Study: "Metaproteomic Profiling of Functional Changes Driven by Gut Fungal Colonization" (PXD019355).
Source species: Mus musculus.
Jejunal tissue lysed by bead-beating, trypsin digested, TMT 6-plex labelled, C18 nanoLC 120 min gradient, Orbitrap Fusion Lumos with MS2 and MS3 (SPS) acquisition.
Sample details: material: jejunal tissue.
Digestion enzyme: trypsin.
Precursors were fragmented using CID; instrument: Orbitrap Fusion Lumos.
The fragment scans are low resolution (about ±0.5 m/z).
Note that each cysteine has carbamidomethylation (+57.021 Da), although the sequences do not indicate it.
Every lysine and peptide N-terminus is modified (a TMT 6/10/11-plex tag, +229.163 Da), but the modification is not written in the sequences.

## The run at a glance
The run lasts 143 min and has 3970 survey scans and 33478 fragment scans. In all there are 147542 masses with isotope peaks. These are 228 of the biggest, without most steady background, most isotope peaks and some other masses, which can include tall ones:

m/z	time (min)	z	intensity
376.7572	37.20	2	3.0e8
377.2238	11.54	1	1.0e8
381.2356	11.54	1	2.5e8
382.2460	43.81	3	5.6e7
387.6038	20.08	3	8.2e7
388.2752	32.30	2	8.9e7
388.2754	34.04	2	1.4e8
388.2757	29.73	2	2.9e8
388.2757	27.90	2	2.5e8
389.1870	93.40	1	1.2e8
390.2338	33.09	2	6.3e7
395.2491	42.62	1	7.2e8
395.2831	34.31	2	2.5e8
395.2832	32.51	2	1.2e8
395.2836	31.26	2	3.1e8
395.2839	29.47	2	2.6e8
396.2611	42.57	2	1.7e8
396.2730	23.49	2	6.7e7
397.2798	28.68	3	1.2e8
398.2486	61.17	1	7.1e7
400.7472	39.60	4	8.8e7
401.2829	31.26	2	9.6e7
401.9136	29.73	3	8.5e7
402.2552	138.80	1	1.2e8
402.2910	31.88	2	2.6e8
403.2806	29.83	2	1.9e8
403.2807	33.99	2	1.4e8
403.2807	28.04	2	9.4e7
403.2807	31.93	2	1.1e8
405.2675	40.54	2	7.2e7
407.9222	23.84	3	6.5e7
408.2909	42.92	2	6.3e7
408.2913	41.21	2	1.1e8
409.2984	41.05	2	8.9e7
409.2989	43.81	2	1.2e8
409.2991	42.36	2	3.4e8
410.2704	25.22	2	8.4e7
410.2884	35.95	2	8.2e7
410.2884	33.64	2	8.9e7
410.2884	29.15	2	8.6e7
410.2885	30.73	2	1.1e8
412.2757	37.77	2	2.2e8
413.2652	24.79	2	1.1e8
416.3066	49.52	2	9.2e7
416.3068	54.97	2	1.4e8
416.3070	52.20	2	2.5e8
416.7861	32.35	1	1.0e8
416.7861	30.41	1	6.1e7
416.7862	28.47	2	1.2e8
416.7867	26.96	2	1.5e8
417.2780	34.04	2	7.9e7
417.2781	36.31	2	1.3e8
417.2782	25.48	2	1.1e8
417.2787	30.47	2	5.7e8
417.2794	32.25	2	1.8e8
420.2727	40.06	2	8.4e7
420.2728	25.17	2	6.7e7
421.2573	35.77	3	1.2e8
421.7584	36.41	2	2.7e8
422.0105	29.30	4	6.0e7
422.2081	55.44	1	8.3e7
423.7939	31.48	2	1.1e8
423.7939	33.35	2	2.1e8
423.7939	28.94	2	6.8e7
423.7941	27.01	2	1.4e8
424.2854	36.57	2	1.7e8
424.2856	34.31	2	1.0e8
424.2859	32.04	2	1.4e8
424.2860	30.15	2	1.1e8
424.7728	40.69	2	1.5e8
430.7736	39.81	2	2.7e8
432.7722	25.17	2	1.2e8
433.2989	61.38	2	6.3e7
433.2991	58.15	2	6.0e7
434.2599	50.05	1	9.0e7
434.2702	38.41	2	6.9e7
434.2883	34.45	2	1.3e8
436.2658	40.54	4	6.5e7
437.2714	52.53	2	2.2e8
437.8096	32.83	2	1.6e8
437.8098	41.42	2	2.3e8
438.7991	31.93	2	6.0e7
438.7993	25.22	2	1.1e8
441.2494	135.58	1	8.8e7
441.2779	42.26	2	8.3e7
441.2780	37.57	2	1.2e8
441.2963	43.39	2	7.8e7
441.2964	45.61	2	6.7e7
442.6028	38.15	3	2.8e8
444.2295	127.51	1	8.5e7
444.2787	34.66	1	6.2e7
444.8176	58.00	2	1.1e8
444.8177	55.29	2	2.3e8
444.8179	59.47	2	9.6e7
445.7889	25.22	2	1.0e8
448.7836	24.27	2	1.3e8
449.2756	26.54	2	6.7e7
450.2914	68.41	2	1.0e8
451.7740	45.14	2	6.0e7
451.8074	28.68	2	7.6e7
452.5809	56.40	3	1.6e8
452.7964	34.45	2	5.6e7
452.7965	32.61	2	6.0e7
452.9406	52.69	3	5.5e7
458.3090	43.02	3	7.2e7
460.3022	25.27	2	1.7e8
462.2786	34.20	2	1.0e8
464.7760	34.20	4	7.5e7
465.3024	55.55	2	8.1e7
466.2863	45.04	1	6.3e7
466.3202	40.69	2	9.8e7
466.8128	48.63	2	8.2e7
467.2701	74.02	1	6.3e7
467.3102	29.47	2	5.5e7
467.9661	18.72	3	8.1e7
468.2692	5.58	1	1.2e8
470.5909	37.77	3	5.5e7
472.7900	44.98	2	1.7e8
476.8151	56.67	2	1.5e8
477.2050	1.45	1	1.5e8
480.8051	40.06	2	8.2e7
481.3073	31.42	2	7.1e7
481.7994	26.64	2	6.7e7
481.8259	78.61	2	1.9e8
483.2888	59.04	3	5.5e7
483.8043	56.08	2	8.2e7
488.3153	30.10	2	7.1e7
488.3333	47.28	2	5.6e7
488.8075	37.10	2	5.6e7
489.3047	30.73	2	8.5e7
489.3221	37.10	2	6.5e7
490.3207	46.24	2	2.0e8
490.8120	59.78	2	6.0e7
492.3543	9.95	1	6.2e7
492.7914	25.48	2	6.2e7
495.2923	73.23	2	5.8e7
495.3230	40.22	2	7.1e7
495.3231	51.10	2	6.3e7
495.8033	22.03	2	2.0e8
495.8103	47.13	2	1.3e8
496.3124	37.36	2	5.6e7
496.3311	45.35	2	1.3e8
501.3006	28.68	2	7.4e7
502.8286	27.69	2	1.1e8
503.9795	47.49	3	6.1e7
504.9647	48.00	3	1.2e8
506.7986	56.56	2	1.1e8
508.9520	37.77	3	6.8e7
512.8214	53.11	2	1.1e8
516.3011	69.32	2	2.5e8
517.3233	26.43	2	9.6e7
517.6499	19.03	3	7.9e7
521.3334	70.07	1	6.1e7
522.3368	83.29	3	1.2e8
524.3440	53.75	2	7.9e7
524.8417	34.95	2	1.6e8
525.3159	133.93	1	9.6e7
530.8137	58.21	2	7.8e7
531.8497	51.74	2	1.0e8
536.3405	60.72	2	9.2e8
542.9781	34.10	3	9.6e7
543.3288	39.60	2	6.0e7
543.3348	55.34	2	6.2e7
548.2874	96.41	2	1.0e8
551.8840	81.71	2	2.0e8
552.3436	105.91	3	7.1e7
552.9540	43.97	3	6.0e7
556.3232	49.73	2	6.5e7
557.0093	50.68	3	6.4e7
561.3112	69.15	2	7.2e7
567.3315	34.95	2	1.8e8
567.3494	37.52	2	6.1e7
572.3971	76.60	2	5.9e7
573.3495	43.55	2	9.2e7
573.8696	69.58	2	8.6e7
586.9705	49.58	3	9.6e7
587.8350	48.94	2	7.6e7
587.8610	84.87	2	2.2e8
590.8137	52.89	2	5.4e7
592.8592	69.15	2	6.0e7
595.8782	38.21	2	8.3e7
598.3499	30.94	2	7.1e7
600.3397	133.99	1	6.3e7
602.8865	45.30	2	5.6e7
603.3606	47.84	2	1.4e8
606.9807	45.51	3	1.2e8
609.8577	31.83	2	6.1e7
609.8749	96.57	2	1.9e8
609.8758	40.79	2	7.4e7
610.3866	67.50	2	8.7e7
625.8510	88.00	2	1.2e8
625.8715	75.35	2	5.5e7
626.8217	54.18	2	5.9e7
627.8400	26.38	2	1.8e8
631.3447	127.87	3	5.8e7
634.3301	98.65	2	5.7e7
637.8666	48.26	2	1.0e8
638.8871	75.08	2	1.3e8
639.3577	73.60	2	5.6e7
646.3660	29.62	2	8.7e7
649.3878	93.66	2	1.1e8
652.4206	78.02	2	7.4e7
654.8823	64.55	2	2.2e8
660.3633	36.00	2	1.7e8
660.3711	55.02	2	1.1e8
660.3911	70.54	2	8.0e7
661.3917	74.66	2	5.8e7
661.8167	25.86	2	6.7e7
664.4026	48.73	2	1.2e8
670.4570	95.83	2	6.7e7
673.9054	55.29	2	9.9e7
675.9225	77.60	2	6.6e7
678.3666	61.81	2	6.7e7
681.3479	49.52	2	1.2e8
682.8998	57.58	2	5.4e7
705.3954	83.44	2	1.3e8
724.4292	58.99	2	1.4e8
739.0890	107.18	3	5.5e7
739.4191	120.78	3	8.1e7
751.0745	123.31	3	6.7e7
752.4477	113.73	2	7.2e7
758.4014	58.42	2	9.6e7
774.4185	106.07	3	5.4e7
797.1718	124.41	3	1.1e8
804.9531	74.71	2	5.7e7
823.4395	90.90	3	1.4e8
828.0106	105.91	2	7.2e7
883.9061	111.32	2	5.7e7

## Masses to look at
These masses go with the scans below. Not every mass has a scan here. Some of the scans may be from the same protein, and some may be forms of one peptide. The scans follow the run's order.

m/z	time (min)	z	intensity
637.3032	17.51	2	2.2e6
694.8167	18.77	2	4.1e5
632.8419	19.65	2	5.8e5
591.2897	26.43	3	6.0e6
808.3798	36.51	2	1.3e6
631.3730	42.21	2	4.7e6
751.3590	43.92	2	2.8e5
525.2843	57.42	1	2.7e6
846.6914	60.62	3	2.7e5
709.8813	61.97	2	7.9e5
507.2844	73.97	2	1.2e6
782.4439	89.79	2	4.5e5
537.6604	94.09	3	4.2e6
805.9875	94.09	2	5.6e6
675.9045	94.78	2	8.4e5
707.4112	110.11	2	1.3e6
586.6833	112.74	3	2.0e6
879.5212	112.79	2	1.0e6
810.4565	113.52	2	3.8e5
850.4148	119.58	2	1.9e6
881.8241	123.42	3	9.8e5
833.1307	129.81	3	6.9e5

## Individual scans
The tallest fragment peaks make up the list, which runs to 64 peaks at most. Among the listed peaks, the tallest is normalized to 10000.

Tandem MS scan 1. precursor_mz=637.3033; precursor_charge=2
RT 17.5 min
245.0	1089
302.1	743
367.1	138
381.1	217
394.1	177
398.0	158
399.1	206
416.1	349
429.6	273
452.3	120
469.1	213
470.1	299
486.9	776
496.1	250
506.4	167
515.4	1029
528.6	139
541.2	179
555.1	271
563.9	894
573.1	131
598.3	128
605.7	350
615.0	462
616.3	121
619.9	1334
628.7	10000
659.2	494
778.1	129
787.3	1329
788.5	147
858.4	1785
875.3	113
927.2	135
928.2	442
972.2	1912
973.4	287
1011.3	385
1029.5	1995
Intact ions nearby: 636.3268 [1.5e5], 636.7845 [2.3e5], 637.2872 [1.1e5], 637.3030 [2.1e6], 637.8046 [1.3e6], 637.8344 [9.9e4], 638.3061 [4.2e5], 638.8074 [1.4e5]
Peak annotations: 245.0 = y2, 302.1 = y3, 416.1 = y4, 615.0 = y6, 496.1 = b2, 659.2 = b3, 787.3 = b4, 858.4 = b5, 429.6 = b5++, 972.2 = b6, 1029.5 = b7, 515.4 = b7++, 563.9 = b8++, 399.1 = y4-NH3, 469.1 = y5-H2O, 470.1 = y5-NH3, 1011.3 = b7-H2O, 973.4 = b6 M+1
Sequence: HEYQANGPE (prob. 99%)

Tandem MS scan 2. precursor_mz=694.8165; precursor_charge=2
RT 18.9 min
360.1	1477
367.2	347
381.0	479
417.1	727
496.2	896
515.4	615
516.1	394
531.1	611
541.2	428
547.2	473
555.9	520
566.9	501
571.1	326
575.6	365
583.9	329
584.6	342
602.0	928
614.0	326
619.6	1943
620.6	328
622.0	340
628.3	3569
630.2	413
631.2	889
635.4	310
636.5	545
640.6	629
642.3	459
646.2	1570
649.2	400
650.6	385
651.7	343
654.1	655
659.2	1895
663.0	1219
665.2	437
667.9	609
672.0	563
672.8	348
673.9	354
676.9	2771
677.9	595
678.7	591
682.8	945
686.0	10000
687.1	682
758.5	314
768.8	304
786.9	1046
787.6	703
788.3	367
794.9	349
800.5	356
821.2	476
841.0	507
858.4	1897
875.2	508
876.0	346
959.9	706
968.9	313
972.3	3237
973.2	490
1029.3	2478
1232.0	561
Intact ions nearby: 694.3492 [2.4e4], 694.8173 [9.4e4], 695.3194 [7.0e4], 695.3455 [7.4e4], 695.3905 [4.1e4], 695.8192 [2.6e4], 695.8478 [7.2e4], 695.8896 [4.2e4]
Compared with scan 1, the neutral mass is about 115.03 Da heavier. The peaks in common include that scan's b2, b3, b5, b6 and b7. Shifted by that mass: that scan's y2 to 360.1 (y3 here), y3 to 417.1 (y4 here), y4 to 531.1 (y5 here).
Peak annotations: 360.1 = y3, 417.1 = y4, 531.1 = y5, 602.0 = y6, 367.2 = b1, 496.2 = b2, 659.2 = b3, 858.4 = b5, 972.3 = b6, 1029.3 = b7, 628.3 = b9++, 875.2 = y8-H2O, 631.2 = a3, 686.0 = parent-H2O++, 973.2 = b6 M+1
Sequence: HEYQANGPED (prob. 99%)

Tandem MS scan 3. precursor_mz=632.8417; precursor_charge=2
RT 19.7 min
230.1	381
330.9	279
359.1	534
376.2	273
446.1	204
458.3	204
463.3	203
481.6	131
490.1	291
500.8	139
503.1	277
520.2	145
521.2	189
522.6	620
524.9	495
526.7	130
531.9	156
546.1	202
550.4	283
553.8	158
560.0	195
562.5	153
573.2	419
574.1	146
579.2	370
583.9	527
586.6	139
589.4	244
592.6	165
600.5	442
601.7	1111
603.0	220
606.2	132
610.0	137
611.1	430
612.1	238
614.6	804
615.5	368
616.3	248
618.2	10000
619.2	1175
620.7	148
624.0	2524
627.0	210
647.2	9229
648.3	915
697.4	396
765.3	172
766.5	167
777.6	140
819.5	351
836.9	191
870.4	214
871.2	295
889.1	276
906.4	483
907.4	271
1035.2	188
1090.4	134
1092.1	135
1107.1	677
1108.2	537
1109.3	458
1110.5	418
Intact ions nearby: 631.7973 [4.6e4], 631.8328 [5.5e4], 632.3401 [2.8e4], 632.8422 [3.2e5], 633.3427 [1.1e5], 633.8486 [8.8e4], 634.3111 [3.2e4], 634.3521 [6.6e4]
Peak annotations: 376.2 = y1, 463.3 = y2, 550.4 = y3, 647.2 = y4, 819.5 = y6, 906.4 = y7, 359.1 = b1, 503.1 = b3, 618.2 = b4, 871.2 = b7-H2O, 624.0 = parent-H2O++, 619.2 = b4 M+1, 648.3 = y4 M+1, 907.4 = y7 M+1
Sequence: ESGDPSSK (prob. 99%)

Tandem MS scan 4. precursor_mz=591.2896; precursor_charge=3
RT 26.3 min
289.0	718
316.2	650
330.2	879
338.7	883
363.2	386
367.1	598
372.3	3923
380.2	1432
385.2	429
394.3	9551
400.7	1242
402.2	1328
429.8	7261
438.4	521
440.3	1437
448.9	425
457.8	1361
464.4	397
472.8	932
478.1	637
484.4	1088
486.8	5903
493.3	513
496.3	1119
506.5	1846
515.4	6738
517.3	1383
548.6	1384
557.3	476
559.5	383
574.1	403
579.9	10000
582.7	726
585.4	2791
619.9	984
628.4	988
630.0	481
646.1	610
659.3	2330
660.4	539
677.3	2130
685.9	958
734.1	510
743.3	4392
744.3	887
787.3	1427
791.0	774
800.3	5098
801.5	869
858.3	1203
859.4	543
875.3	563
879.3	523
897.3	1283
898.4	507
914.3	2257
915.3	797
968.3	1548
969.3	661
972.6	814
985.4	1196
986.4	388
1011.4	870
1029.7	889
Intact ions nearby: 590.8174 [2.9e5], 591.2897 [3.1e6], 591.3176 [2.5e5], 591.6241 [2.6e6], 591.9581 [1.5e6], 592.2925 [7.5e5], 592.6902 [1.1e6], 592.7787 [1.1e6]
Against scan 2, this peptide measures about 383.23 Da heavier. Shared peaks include that scan's b1, b2, b3, b5 and b9++. Shifted by that mass: that scan's y3 to 743.3 (y6 here), y4 to 800.3 (y7 here), y5 to 914.3 (y8 here), y6 to 985.4 (y9 here).
Peak annotations: 289.0 = y2, 402.2 = y3, 517.3 = y4, 646.1 = y5, 743.3 = y6, 372.3 = y6++, 800.3 = y7, 400.7 = y7++, 914.3 = y8, 457.8 = y8++, 985.4 = y9, 493.3 = y9++, 557.3 = y10++, 367.1 = b1, 496.3 = b2, 659.3 = b3, 330.2 = b3++, 787.3 = b4, 394.3 = b4++, 858.3 = b5, 429.8 = b5++, 486.8 = b6++, 515.4 = b7++, 628.4 = b9++, 685.9 = b10++, 363.2 = y6-H2O++, 897.3 = y8-NH3, 1011.4 = b7-H2O, 585.4 = parent-H2O+++, 660.4 = b3 M+1, 744.3 = y6 M+1, 801.5 = y7 M+1, 859.4 = b5 M+1, 898.4 = y8-NH3 M+1, 915.3 = y8 M+1, 986.4 = y9 M+1
Sequence: HEYQANGPEDLNR (prob. 99%)

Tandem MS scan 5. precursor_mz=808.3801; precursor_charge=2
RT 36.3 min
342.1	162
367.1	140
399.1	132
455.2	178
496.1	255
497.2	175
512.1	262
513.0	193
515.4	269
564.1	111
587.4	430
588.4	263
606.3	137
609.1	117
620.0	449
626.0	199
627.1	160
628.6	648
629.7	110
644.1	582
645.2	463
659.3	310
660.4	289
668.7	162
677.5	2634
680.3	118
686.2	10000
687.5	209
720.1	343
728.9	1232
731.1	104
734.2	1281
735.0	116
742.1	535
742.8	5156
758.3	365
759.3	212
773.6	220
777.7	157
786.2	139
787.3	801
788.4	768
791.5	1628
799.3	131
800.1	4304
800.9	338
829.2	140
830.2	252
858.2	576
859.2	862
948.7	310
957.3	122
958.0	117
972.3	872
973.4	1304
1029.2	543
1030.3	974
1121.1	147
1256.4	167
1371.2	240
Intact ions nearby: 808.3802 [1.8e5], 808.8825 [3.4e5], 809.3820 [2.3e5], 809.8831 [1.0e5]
Compared with scan 4, the neutral mass is about 156.10 Da lighter. Recurring here: that scan's b2, b3, b4, b5 and b10++. Shifted by that mass: scan 4's y6 to 587.4 (y5 here), y7 to 644.1 (y6 here), y8 to 758.3 (y7 here).
Peak annotations: 587.4 = y5, 644.1 = y6, 758.3 = y7, 496.1 = b2, 659.3 = b3, 787.3 = b4, 858.2 = b5, 972.3 = b6, 1029.2 = b7, 686.2 = b10++, 742.8 = b11++, 830.2 = a5, 800.1 = parent-NH3++
Sequence: HEYQANGPEDLN (prob. 99%)

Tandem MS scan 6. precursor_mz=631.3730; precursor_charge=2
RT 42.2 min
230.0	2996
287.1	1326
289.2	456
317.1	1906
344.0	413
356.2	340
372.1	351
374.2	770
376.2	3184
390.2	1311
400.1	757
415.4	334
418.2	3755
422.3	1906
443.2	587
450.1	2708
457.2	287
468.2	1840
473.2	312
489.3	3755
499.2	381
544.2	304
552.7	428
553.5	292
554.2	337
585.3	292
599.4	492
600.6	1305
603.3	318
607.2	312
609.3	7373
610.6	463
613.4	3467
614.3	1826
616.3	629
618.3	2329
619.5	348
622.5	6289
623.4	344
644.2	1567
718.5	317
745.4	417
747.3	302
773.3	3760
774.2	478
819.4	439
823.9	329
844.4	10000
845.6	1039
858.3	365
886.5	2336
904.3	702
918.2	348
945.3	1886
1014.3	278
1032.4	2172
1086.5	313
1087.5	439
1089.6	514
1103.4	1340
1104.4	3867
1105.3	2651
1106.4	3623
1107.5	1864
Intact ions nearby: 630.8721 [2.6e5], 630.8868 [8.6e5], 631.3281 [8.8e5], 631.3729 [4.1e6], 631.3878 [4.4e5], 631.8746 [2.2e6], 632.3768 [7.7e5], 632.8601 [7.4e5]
Peak annotations: 376.2 = y1, 489.3 = y2, 618.3 = y3, 747.3 = y4, 374.2 = y4++, 844.4 = y5, 945.3 = y6, 473.2 = y6++, 317.1 = b1, 418.2 = b2, 644.2 = b4, 773.3 = b5, 886.5 = b6, 400.1 = b2-H2O, 289.2 = a1, 390.2 = a2, 616.3 = a4, 858.3 = a6, 622.5 = parent-H2O++, 774.2 = b5 M+1, 845.6 = y5 M+1
Sequence: STPEEIK (prob. 99%)

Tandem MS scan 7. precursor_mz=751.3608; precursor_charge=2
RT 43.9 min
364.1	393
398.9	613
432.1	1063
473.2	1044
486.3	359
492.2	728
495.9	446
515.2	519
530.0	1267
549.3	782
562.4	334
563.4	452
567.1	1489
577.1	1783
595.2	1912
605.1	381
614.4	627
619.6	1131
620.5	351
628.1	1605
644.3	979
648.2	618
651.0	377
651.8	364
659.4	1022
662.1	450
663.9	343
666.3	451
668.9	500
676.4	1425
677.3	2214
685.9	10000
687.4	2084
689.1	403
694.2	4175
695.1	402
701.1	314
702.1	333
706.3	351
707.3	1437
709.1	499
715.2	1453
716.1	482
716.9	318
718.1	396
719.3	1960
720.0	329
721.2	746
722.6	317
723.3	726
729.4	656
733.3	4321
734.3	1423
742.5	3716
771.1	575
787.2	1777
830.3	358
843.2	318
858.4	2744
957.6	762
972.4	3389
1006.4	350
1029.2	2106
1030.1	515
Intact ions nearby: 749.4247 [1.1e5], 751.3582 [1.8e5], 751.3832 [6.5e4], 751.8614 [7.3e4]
Against scan 2, the neutral mass is about 113.09 Da heavier. Shared peaks include scan 2's b3, b5, b6 and b7. Shifted by that mass: scan 2's y3 to 473.2 (y4 here), y4 to 530.0 (y5 here), y5 to 644.3 (y6 here), y6 to 715.2 (y7 here).
Peak annotations: 473.2 = y4, 530.0 = y5, 644.3 = y6, 715.2 = y7, 843.2 = y8, 1006.4 = y9, 659.4 = b3, 787.2 = b4, 858.4 = b5, 972.4 = b6, 1029.2 = b7, 685.9 = b10++, 742.5 = parent-H2O++, 716.1 = y7 M+1, 1030.1 = b7 M+1
Sequence: HEYQANGPEDL (prob. 99%)

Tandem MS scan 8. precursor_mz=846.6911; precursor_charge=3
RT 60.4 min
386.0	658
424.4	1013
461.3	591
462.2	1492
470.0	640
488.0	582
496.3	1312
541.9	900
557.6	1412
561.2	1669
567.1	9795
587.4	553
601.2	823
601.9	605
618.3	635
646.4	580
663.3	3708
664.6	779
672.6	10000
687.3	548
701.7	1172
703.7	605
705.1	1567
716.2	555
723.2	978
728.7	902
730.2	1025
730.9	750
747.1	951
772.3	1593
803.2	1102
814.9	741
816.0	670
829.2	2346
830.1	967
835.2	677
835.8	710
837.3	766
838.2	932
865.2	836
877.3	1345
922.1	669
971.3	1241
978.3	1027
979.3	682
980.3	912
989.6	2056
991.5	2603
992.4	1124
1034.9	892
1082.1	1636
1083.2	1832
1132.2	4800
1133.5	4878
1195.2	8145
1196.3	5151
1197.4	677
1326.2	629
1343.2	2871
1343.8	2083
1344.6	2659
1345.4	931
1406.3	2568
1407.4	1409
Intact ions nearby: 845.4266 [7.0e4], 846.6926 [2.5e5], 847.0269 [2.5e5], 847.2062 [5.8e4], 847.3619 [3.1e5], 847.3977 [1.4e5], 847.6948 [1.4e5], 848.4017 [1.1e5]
Peak annotations: 601.2 = y4, 730.2 = y5, 877.3 = y6, 978.3 = y7, 1132.2 = y9, 567.1 = y9++, 1343.2 = y11, 672.6 = y11++, 728.7 = y12++, 989.6 = y17++, 561.2 = b3, 618.3 = b4, 705.1 = b5, 865.2 = b6, 922.1 = b7, 1082.1 = b8, 1195.2 = b9, 1406.3 = b11, 703.7 = b11++, 1326.2 = y11-NH3, 663.3 = y11-H2O++, 980.3 = y17-H2O++, 979.3 = y7 M+1, 1196.3 = b9 M+1, 1407.4 = b11 M+1
Sequence: SEDGSCGCLPNPGTFEECHR (prob. 99%)

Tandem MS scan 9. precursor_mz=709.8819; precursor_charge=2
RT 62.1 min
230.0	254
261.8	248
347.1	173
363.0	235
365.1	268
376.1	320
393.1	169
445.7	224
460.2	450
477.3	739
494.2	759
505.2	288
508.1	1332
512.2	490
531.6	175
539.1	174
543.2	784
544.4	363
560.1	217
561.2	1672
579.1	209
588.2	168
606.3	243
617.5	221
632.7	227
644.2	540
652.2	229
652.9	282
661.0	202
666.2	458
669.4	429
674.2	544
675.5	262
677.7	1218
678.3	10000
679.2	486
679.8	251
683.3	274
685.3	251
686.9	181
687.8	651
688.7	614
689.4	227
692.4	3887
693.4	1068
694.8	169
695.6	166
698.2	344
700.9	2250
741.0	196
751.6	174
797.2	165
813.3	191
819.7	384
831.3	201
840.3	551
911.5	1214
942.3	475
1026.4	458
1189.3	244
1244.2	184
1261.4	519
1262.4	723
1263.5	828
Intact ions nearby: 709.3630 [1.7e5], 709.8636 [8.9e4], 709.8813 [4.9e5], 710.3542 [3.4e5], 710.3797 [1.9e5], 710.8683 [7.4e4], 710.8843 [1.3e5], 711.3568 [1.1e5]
Peak annotations: 376.1 = y1, 477.3 = y2, 606.3 = y3, 840.3 = y5, 911.5 = y6, 393.1 = b1, 508.1 = b2, 579.1 = b3, 666.2 = b4, 813.3 = b5, 942.3 = b6, 460.2 = y2-NH3, 561.2 = b3-H2O, 365.1 = a1, 700.9 = parent-H2O++
Sequence: YDASFETK (prob. 99%)

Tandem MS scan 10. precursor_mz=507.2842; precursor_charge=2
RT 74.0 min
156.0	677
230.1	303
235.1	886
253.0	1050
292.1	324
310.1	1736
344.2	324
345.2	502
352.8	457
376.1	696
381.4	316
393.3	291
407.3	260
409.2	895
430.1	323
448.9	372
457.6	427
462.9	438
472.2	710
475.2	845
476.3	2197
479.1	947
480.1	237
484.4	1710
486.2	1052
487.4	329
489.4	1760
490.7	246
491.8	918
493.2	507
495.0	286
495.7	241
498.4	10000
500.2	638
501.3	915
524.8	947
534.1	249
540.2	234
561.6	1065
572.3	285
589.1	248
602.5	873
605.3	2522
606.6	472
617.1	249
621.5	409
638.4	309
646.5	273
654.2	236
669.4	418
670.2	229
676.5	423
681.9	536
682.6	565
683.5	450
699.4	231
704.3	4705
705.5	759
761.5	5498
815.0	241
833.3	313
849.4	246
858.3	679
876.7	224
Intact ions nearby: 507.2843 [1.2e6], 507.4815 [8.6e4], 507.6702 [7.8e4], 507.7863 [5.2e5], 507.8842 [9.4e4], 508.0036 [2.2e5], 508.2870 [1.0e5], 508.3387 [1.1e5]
Peak annotations: 156.0 = y1, 253.0 = y2, 310.1 = y3, 409.2 = y4, 669.4 = y6, 345.2 = b1, 605.3 = b3, 704.3 = b4, 761.5 = b5, 858.3 = b6, 235.1 = y2-H2O, 292.1 = y3-H2O, 498.4 = parent-H2O++, 670.2 = y6 M+1, 705.5 = b4 M+1
Sequence: DFLVGPH (prob. 99%)

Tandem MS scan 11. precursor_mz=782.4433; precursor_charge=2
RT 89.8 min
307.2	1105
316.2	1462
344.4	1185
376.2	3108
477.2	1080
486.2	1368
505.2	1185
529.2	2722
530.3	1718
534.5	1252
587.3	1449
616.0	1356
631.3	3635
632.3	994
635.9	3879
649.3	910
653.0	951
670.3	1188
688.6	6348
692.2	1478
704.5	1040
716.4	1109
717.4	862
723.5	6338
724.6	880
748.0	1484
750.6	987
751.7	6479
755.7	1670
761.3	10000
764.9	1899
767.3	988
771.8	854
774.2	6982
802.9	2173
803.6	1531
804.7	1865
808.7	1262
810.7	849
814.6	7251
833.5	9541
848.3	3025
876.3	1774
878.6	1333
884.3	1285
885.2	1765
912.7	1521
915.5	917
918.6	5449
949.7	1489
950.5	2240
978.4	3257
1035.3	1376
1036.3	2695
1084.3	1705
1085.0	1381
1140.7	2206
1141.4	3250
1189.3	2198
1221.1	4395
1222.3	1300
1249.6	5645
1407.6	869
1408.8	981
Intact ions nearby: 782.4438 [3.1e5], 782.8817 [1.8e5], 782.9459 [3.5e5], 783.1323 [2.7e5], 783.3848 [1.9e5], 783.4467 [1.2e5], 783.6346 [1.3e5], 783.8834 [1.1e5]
Peak annotations: nothing assigned
Sequence: none found

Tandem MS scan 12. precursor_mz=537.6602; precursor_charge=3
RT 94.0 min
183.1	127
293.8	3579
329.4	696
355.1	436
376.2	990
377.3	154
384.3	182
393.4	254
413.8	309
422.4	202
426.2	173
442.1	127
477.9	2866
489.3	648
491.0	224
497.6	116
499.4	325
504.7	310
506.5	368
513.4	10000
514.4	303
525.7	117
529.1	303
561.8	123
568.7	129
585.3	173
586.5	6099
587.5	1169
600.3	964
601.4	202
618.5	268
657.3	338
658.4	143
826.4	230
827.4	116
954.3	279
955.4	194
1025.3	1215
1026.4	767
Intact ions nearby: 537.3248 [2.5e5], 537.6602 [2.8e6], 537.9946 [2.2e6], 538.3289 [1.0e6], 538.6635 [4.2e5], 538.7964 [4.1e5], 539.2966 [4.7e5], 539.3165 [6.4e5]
Peak annotations: 376.2 = y1, 489.3 = y2, 586.5 = y3, 293.8 = y3++, 657.3 = y4, 329.4 = y4++, 393.4 = y5++, 506.5 = y7++, 529.1 = b2, 600.3 = b3, 826.4 = b5, 413.8 = b5++, 954.3 = b6, 477.9 = b6++, 1025.3 = b7, 513.4 = b7++, 618.5 = b9++, 377.3 = y1 M+1, 587.5 = y3 M+1, 601.4 = b3 M+1, 658.4 = y4 M+1, 827.4 = b5 M+1, 955.4 = b6 M+1, 1026.4 = b7 M+1
Sequence: LWAPEQAPLK (prob. 99%)

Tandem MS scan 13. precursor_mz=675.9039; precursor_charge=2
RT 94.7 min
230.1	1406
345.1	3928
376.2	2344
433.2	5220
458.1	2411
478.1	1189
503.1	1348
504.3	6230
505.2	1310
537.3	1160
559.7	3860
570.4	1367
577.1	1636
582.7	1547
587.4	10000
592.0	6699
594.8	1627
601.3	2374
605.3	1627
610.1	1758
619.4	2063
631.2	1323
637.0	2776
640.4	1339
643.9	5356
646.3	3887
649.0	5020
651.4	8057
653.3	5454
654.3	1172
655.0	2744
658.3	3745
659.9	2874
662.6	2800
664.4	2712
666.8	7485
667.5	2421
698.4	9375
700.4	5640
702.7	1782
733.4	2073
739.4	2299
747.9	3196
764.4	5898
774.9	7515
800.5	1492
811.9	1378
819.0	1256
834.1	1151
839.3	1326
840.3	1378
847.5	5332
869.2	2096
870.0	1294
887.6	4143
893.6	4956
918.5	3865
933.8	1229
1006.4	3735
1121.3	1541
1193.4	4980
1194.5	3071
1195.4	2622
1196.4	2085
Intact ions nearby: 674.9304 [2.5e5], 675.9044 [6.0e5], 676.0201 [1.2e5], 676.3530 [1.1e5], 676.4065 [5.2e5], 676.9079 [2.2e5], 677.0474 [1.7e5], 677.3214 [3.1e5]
Peak annotations: 376.2 = y1, 433.2 = y2, 504.3 = y3, 651.4 = y4, 764.4 = y5, 893.6 = y6, 1006.4 = y7, 345.1 = b1, 458.1 = b2, 587.4 = b3, 700.4 = b4, 847.5 = b5, 918.5 = b6, 666.8 = parent-H2O++, 505.2 = y3 M+1
Sequence: DIELFAGK (prob. 99%)

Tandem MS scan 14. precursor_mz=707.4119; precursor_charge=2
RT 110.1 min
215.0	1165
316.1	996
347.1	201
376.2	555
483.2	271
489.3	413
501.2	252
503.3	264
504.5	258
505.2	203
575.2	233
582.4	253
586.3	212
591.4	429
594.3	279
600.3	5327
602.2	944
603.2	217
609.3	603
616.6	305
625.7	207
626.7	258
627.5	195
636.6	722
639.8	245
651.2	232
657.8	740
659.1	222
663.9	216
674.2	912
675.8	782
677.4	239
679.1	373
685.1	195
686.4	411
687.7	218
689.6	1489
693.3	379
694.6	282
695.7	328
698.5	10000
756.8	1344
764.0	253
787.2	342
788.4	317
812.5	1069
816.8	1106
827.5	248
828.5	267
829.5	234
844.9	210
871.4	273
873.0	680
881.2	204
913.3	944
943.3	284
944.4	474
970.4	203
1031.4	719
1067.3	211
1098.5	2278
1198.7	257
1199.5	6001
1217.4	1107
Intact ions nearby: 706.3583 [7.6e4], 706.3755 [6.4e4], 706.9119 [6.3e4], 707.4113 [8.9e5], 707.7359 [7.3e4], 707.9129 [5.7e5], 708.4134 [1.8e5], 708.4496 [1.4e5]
Peak annotations: 215.0 = y2, 316.1 = y3, 501.2 = y5, 602.2 = y6, 812.5 = b5, 913.3 = b6, 970.4 = b7, 1098.5 = b8, 1199.5 = b9, 483.2 = y5-H2O, 698.5 = parent-H2O++, 603.2 = y6 M+1
Sequence: VLEQLTGQTPV (prob. 95%)

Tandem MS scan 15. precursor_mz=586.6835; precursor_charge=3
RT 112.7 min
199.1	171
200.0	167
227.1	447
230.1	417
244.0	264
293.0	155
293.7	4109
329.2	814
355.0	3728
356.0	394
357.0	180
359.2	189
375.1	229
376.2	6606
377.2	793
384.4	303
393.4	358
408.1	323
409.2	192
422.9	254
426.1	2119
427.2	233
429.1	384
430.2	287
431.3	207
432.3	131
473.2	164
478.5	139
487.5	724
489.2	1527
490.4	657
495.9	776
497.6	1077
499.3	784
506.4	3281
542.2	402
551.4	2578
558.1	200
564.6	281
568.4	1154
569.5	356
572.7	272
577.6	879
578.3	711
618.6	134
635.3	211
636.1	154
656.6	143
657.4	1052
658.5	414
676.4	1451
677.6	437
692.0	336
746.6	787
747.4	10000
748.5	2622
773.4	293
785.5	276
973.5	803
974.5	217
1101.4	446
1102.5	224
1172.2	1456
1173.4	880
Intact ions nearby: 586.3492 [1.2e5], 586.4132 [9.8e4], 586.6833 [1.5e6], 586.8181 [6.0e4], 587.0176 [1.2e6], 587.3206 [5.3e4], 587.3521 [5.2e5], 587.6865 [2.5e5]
Relative to scan 12, this peptide measures about 147.07 Da heavier. Recurring here: that scan's y1, y2, y3++, y4, y4++, y5++ and y7++. Moved by the same mass, divided by the ion's charge: scan 12's b2 to 676.4 (b3 here), b3 to 747.4 (b4 here), b5 to 973.5 (b6 here), b6 to 1101.4 (b7 here), b6++ to 551.4 (b7++ here).
Peak annotations: 376.2 = y1, 489.2 = y2, 293.7 = y3++, 657.4 = y4, 329.2 = y4++, 785.5 = y5, 393.4 = y5++, 506.4 = y7++, 676.4 = b3, 747.4 = b4, 422.9 = b5++, 973.5 = b6, 1101.4 = b7, 551.4 = b7++, 568.4 = y3-H2O, 497.6 = y7-NH3++ or y7-H2O++, 490.4 = y2 M+1, 569.5 = y3-H2O M+1, 658.5 = y4 M+1, 677.6 = b3 M+1, 748.5 = b4 M+1, 974.5 = b6 M+1, 1102.5 = b7 M+1
Sequence: FLWAPEQAPLK (prob. 99%)

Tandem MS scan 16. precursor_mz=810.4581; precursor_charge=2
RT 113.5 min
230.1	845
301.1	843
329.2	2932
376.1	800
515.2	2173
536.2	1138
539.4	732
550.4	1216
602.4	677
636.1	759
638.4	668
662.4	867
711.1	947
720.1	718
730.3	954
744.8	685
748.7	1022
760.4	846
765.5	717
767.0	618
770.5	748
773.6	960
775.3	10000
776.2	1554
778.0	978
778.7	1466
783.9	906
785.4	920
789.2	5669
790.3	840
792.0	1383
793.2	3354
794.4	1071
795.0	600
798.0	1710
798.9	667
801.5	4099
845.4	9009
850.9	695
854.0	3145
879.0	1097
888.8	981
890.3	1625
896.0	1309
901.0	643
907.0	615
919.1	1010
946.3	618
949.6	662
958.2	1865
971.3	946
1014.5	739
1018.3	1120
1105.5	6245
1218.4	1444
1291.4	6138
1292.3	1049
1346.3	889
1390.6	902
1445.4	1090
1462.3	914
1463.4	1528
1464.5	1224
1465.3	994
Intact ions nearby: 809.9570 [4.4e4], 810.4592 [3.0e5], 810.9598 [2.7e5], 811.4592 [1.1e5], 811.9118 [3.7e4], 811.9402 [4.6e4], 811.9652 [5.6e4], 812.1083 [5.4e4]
Peak annotations: 775.3 = y6, 890.3 = y7, 1018.3 = y8, 1105.5 = y9, 1291.4 = y10, 329.2 = b1, 602.4 = b3, 730.3 = b4, 845.4 = b5, 958.2 = b6, 1218.4 = b8, 1346.3 = b9, 1445.4 = b10, 301.1 = a1, 515.2 = y4 or b2, 801.5 = parent-H2O++, 776.2 = y6 M+1, 1292.3 = y10 M+1
Sequence: VWSQDLFLQVR (prob. 99%)

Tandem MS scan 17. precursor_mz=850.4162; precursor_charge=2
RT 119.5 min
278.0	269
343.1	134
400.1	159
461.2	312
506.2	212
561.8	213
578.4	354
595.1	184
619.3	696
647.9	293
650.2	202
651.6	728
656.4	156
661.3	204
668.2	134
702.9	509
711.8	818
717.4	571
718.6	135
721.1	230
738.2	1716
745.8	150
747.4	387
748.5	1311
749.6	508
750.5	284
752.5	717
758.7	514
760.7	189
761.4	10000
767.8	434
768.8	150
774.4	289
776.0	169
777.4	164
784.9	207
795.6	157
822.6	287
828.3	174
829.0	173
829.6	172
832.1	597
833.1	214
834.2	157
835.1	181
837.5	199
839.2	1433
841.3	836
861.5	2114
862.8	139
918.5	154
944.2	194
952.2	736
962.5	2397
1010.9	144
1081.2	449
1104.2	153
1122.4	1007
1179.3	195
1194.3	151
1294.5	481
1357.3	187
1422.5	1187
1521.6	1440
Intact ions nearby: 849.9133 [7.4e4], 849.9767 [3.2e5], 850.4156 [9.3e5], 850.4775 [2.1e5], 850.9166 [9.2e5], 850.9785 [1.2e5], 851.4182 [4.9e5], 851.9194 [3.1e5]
Peak annotations: nothing assigned
Sequence: unassigned

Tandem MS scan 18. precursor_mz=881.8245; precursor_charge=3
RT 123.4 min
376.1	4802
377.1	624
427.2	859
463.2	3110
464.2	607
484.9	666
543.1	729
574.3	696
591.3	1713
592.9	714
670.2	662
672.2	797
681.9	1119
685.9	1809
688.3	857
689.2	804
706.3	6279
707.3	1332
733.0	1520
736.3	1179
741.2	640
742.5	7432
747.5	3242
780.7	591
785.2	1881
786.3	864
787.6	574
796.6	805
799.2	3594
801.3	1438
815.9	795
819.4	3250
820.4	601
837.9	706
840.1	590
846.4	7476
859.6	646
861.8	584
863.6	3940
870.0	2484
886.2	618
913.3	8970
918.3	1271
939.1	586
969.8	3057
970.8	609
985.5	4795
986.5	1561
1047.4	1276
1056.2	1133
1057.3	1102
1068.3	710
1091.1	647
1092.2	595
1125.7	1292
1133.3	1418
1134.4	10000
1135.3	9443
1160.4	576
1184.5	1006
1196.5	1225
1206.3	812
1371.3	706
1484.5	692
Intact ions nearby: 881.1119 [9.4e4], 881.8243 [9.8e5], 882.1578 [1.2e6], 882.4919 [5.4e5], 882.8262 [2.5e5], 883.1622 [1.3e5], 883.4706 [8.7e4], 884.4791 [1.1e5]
Peak annotations: 376.1 = y1, 463.2 = y2, 591.3 = y3, 706.3 = y4, 819.4 = y5, 918.3 = y6, 1047.4 = y7, 543.1 = b3, 672.2 = b4, 985.5 = b7, 1184.5 = b9, 685.9 = b11++, 742.5 = b12++, 799.2 = b13++, 863.6 = b14++, 913.3 = b15++, 969.8 = b16++, 1091.1 = b18++, 1134.4 = b19++, 574.3 = y3-NH3, 688.3 = y4-H2O, 801.3 = y5-H2O, 1125.7 = b19-H2O++, 785.2 = b5 or y12-H2O++, 377.1 = y1 M+1, 464.2 = y2 M+1, 707.3 = y4 M+1, 820.4 = y5 M+1
Sequence: NAQELTVAQGEILEVLDQSK (prob. 99%)

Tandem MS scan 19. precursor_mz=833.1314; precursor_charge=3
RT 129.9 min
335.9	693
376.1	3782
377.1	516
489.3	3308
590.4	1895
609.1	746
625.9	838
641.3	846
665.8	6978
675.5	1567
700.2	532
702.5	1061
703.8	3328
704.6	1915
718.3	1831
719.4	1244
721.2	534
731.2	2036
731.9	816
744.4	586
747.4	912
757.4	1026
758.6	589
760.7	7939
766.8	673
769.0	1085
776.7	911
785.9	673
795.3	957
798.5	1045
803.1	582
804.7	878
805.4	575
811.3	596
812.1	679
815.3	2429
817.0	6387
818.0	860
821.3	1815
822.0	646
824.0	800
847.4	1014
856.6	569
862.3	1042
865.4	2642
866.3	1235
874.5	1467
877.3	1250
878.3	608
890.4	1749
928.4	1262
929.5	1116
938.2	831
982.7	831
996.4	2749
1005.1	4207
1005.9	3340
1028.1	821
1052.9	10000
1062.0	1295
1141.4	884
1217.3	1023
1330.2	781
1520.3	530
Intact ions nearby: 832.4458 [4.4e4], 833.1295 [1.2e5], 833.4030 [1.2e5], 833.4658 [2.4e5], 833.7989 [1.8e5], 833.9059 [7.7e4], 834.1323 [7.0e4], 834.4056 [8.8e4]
Peak annotations: 376.1 = y1, 489.3 = y2, 590.4 = y3, 718.3 = y4, 865.4 = y5, 811.3 = y12++, 877.3 = b6, 625.9 = b9++, 675.5 = b10++, 703.8 = b11++, 760.7 = b12++, 817.0 = b13++, 1062.0 = b17++, 700.2 = y4-H2O, 847.4 = y5-H2O, 890.4 = b14++ or y14++, 1005.1 = y16++ or b16++, 377.1 = y1 M+1, 866.3 = y5 M+1, 878.3 = b6 M+1
Sequence: MQETSAPEFVGLIFQTLK (prob. 90%)

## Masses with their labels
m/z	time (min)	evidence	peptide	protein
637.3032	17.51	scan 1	HEYQANGPE	Dstn
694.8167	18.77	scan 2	HEYQANGPED	Dstn
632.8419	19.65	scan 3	ESGDPSSK	Set
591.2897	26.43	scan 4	HEYQANGPEDLNR	Dstn
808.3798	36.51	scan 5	HEYQANGPEDLN	Dstn
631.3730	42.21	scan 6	STPEEIK	Dstn (or a close relative)
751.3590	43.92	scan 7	HEYQANGPEDL	Dstn
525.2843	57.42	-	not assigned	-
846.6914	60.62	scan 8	SEDGSCGCLPNPGTFEECHR	Tomm40
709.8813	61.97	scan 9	YDASFETK	Dstn
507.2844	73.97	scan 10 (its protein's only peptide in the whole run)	DFLVGPH	Gstt1 (rests on one peptide)
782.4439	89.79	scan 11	not assigned	-
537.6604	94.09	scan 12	LWAPEQAPLK	Dstn
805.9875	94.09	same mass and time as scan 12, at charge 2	LWAPEQAPLK	Dstn
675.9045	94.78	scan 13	DIELFAGK	Eps8l3
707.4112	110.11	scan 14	VLEQLTGQTPV	Rpl11
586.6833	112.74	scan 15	FLWAPEQAPLK	Dstn
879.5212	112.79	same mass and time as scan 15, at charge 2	FLWAPEQAPLK	Dstn
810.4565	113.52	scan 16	VWSQDLFLQVR	Eps8l3
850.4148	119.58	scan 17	not assigned	-
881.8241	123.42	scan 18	NAQELTVAQGEILEVLDQSK	Eps8l3
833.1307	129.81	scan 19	MQETSAPEFVGLIFQTLK	Eps8l3

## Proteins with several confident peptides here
- Scans 1, 2, 4, 5, 6, 7, 9, 12 and 15: 9 peptides of Destrin (Dstn, Q9R0P5). These scans cover residues 24-30, 85-92, 102-112 and 133-145 of its 165 residues. 1 of the peptides could also come from a close relative.
- Scans 13, 16, 18 and 19: 4 peptides of Epidermal growth factor receptor kinase substrate 8-like protein 3 (Eps8l3, Q91WL0). These scans cover residues 63-73, 255-262, 314-331 and 472-491 of its 600 residues.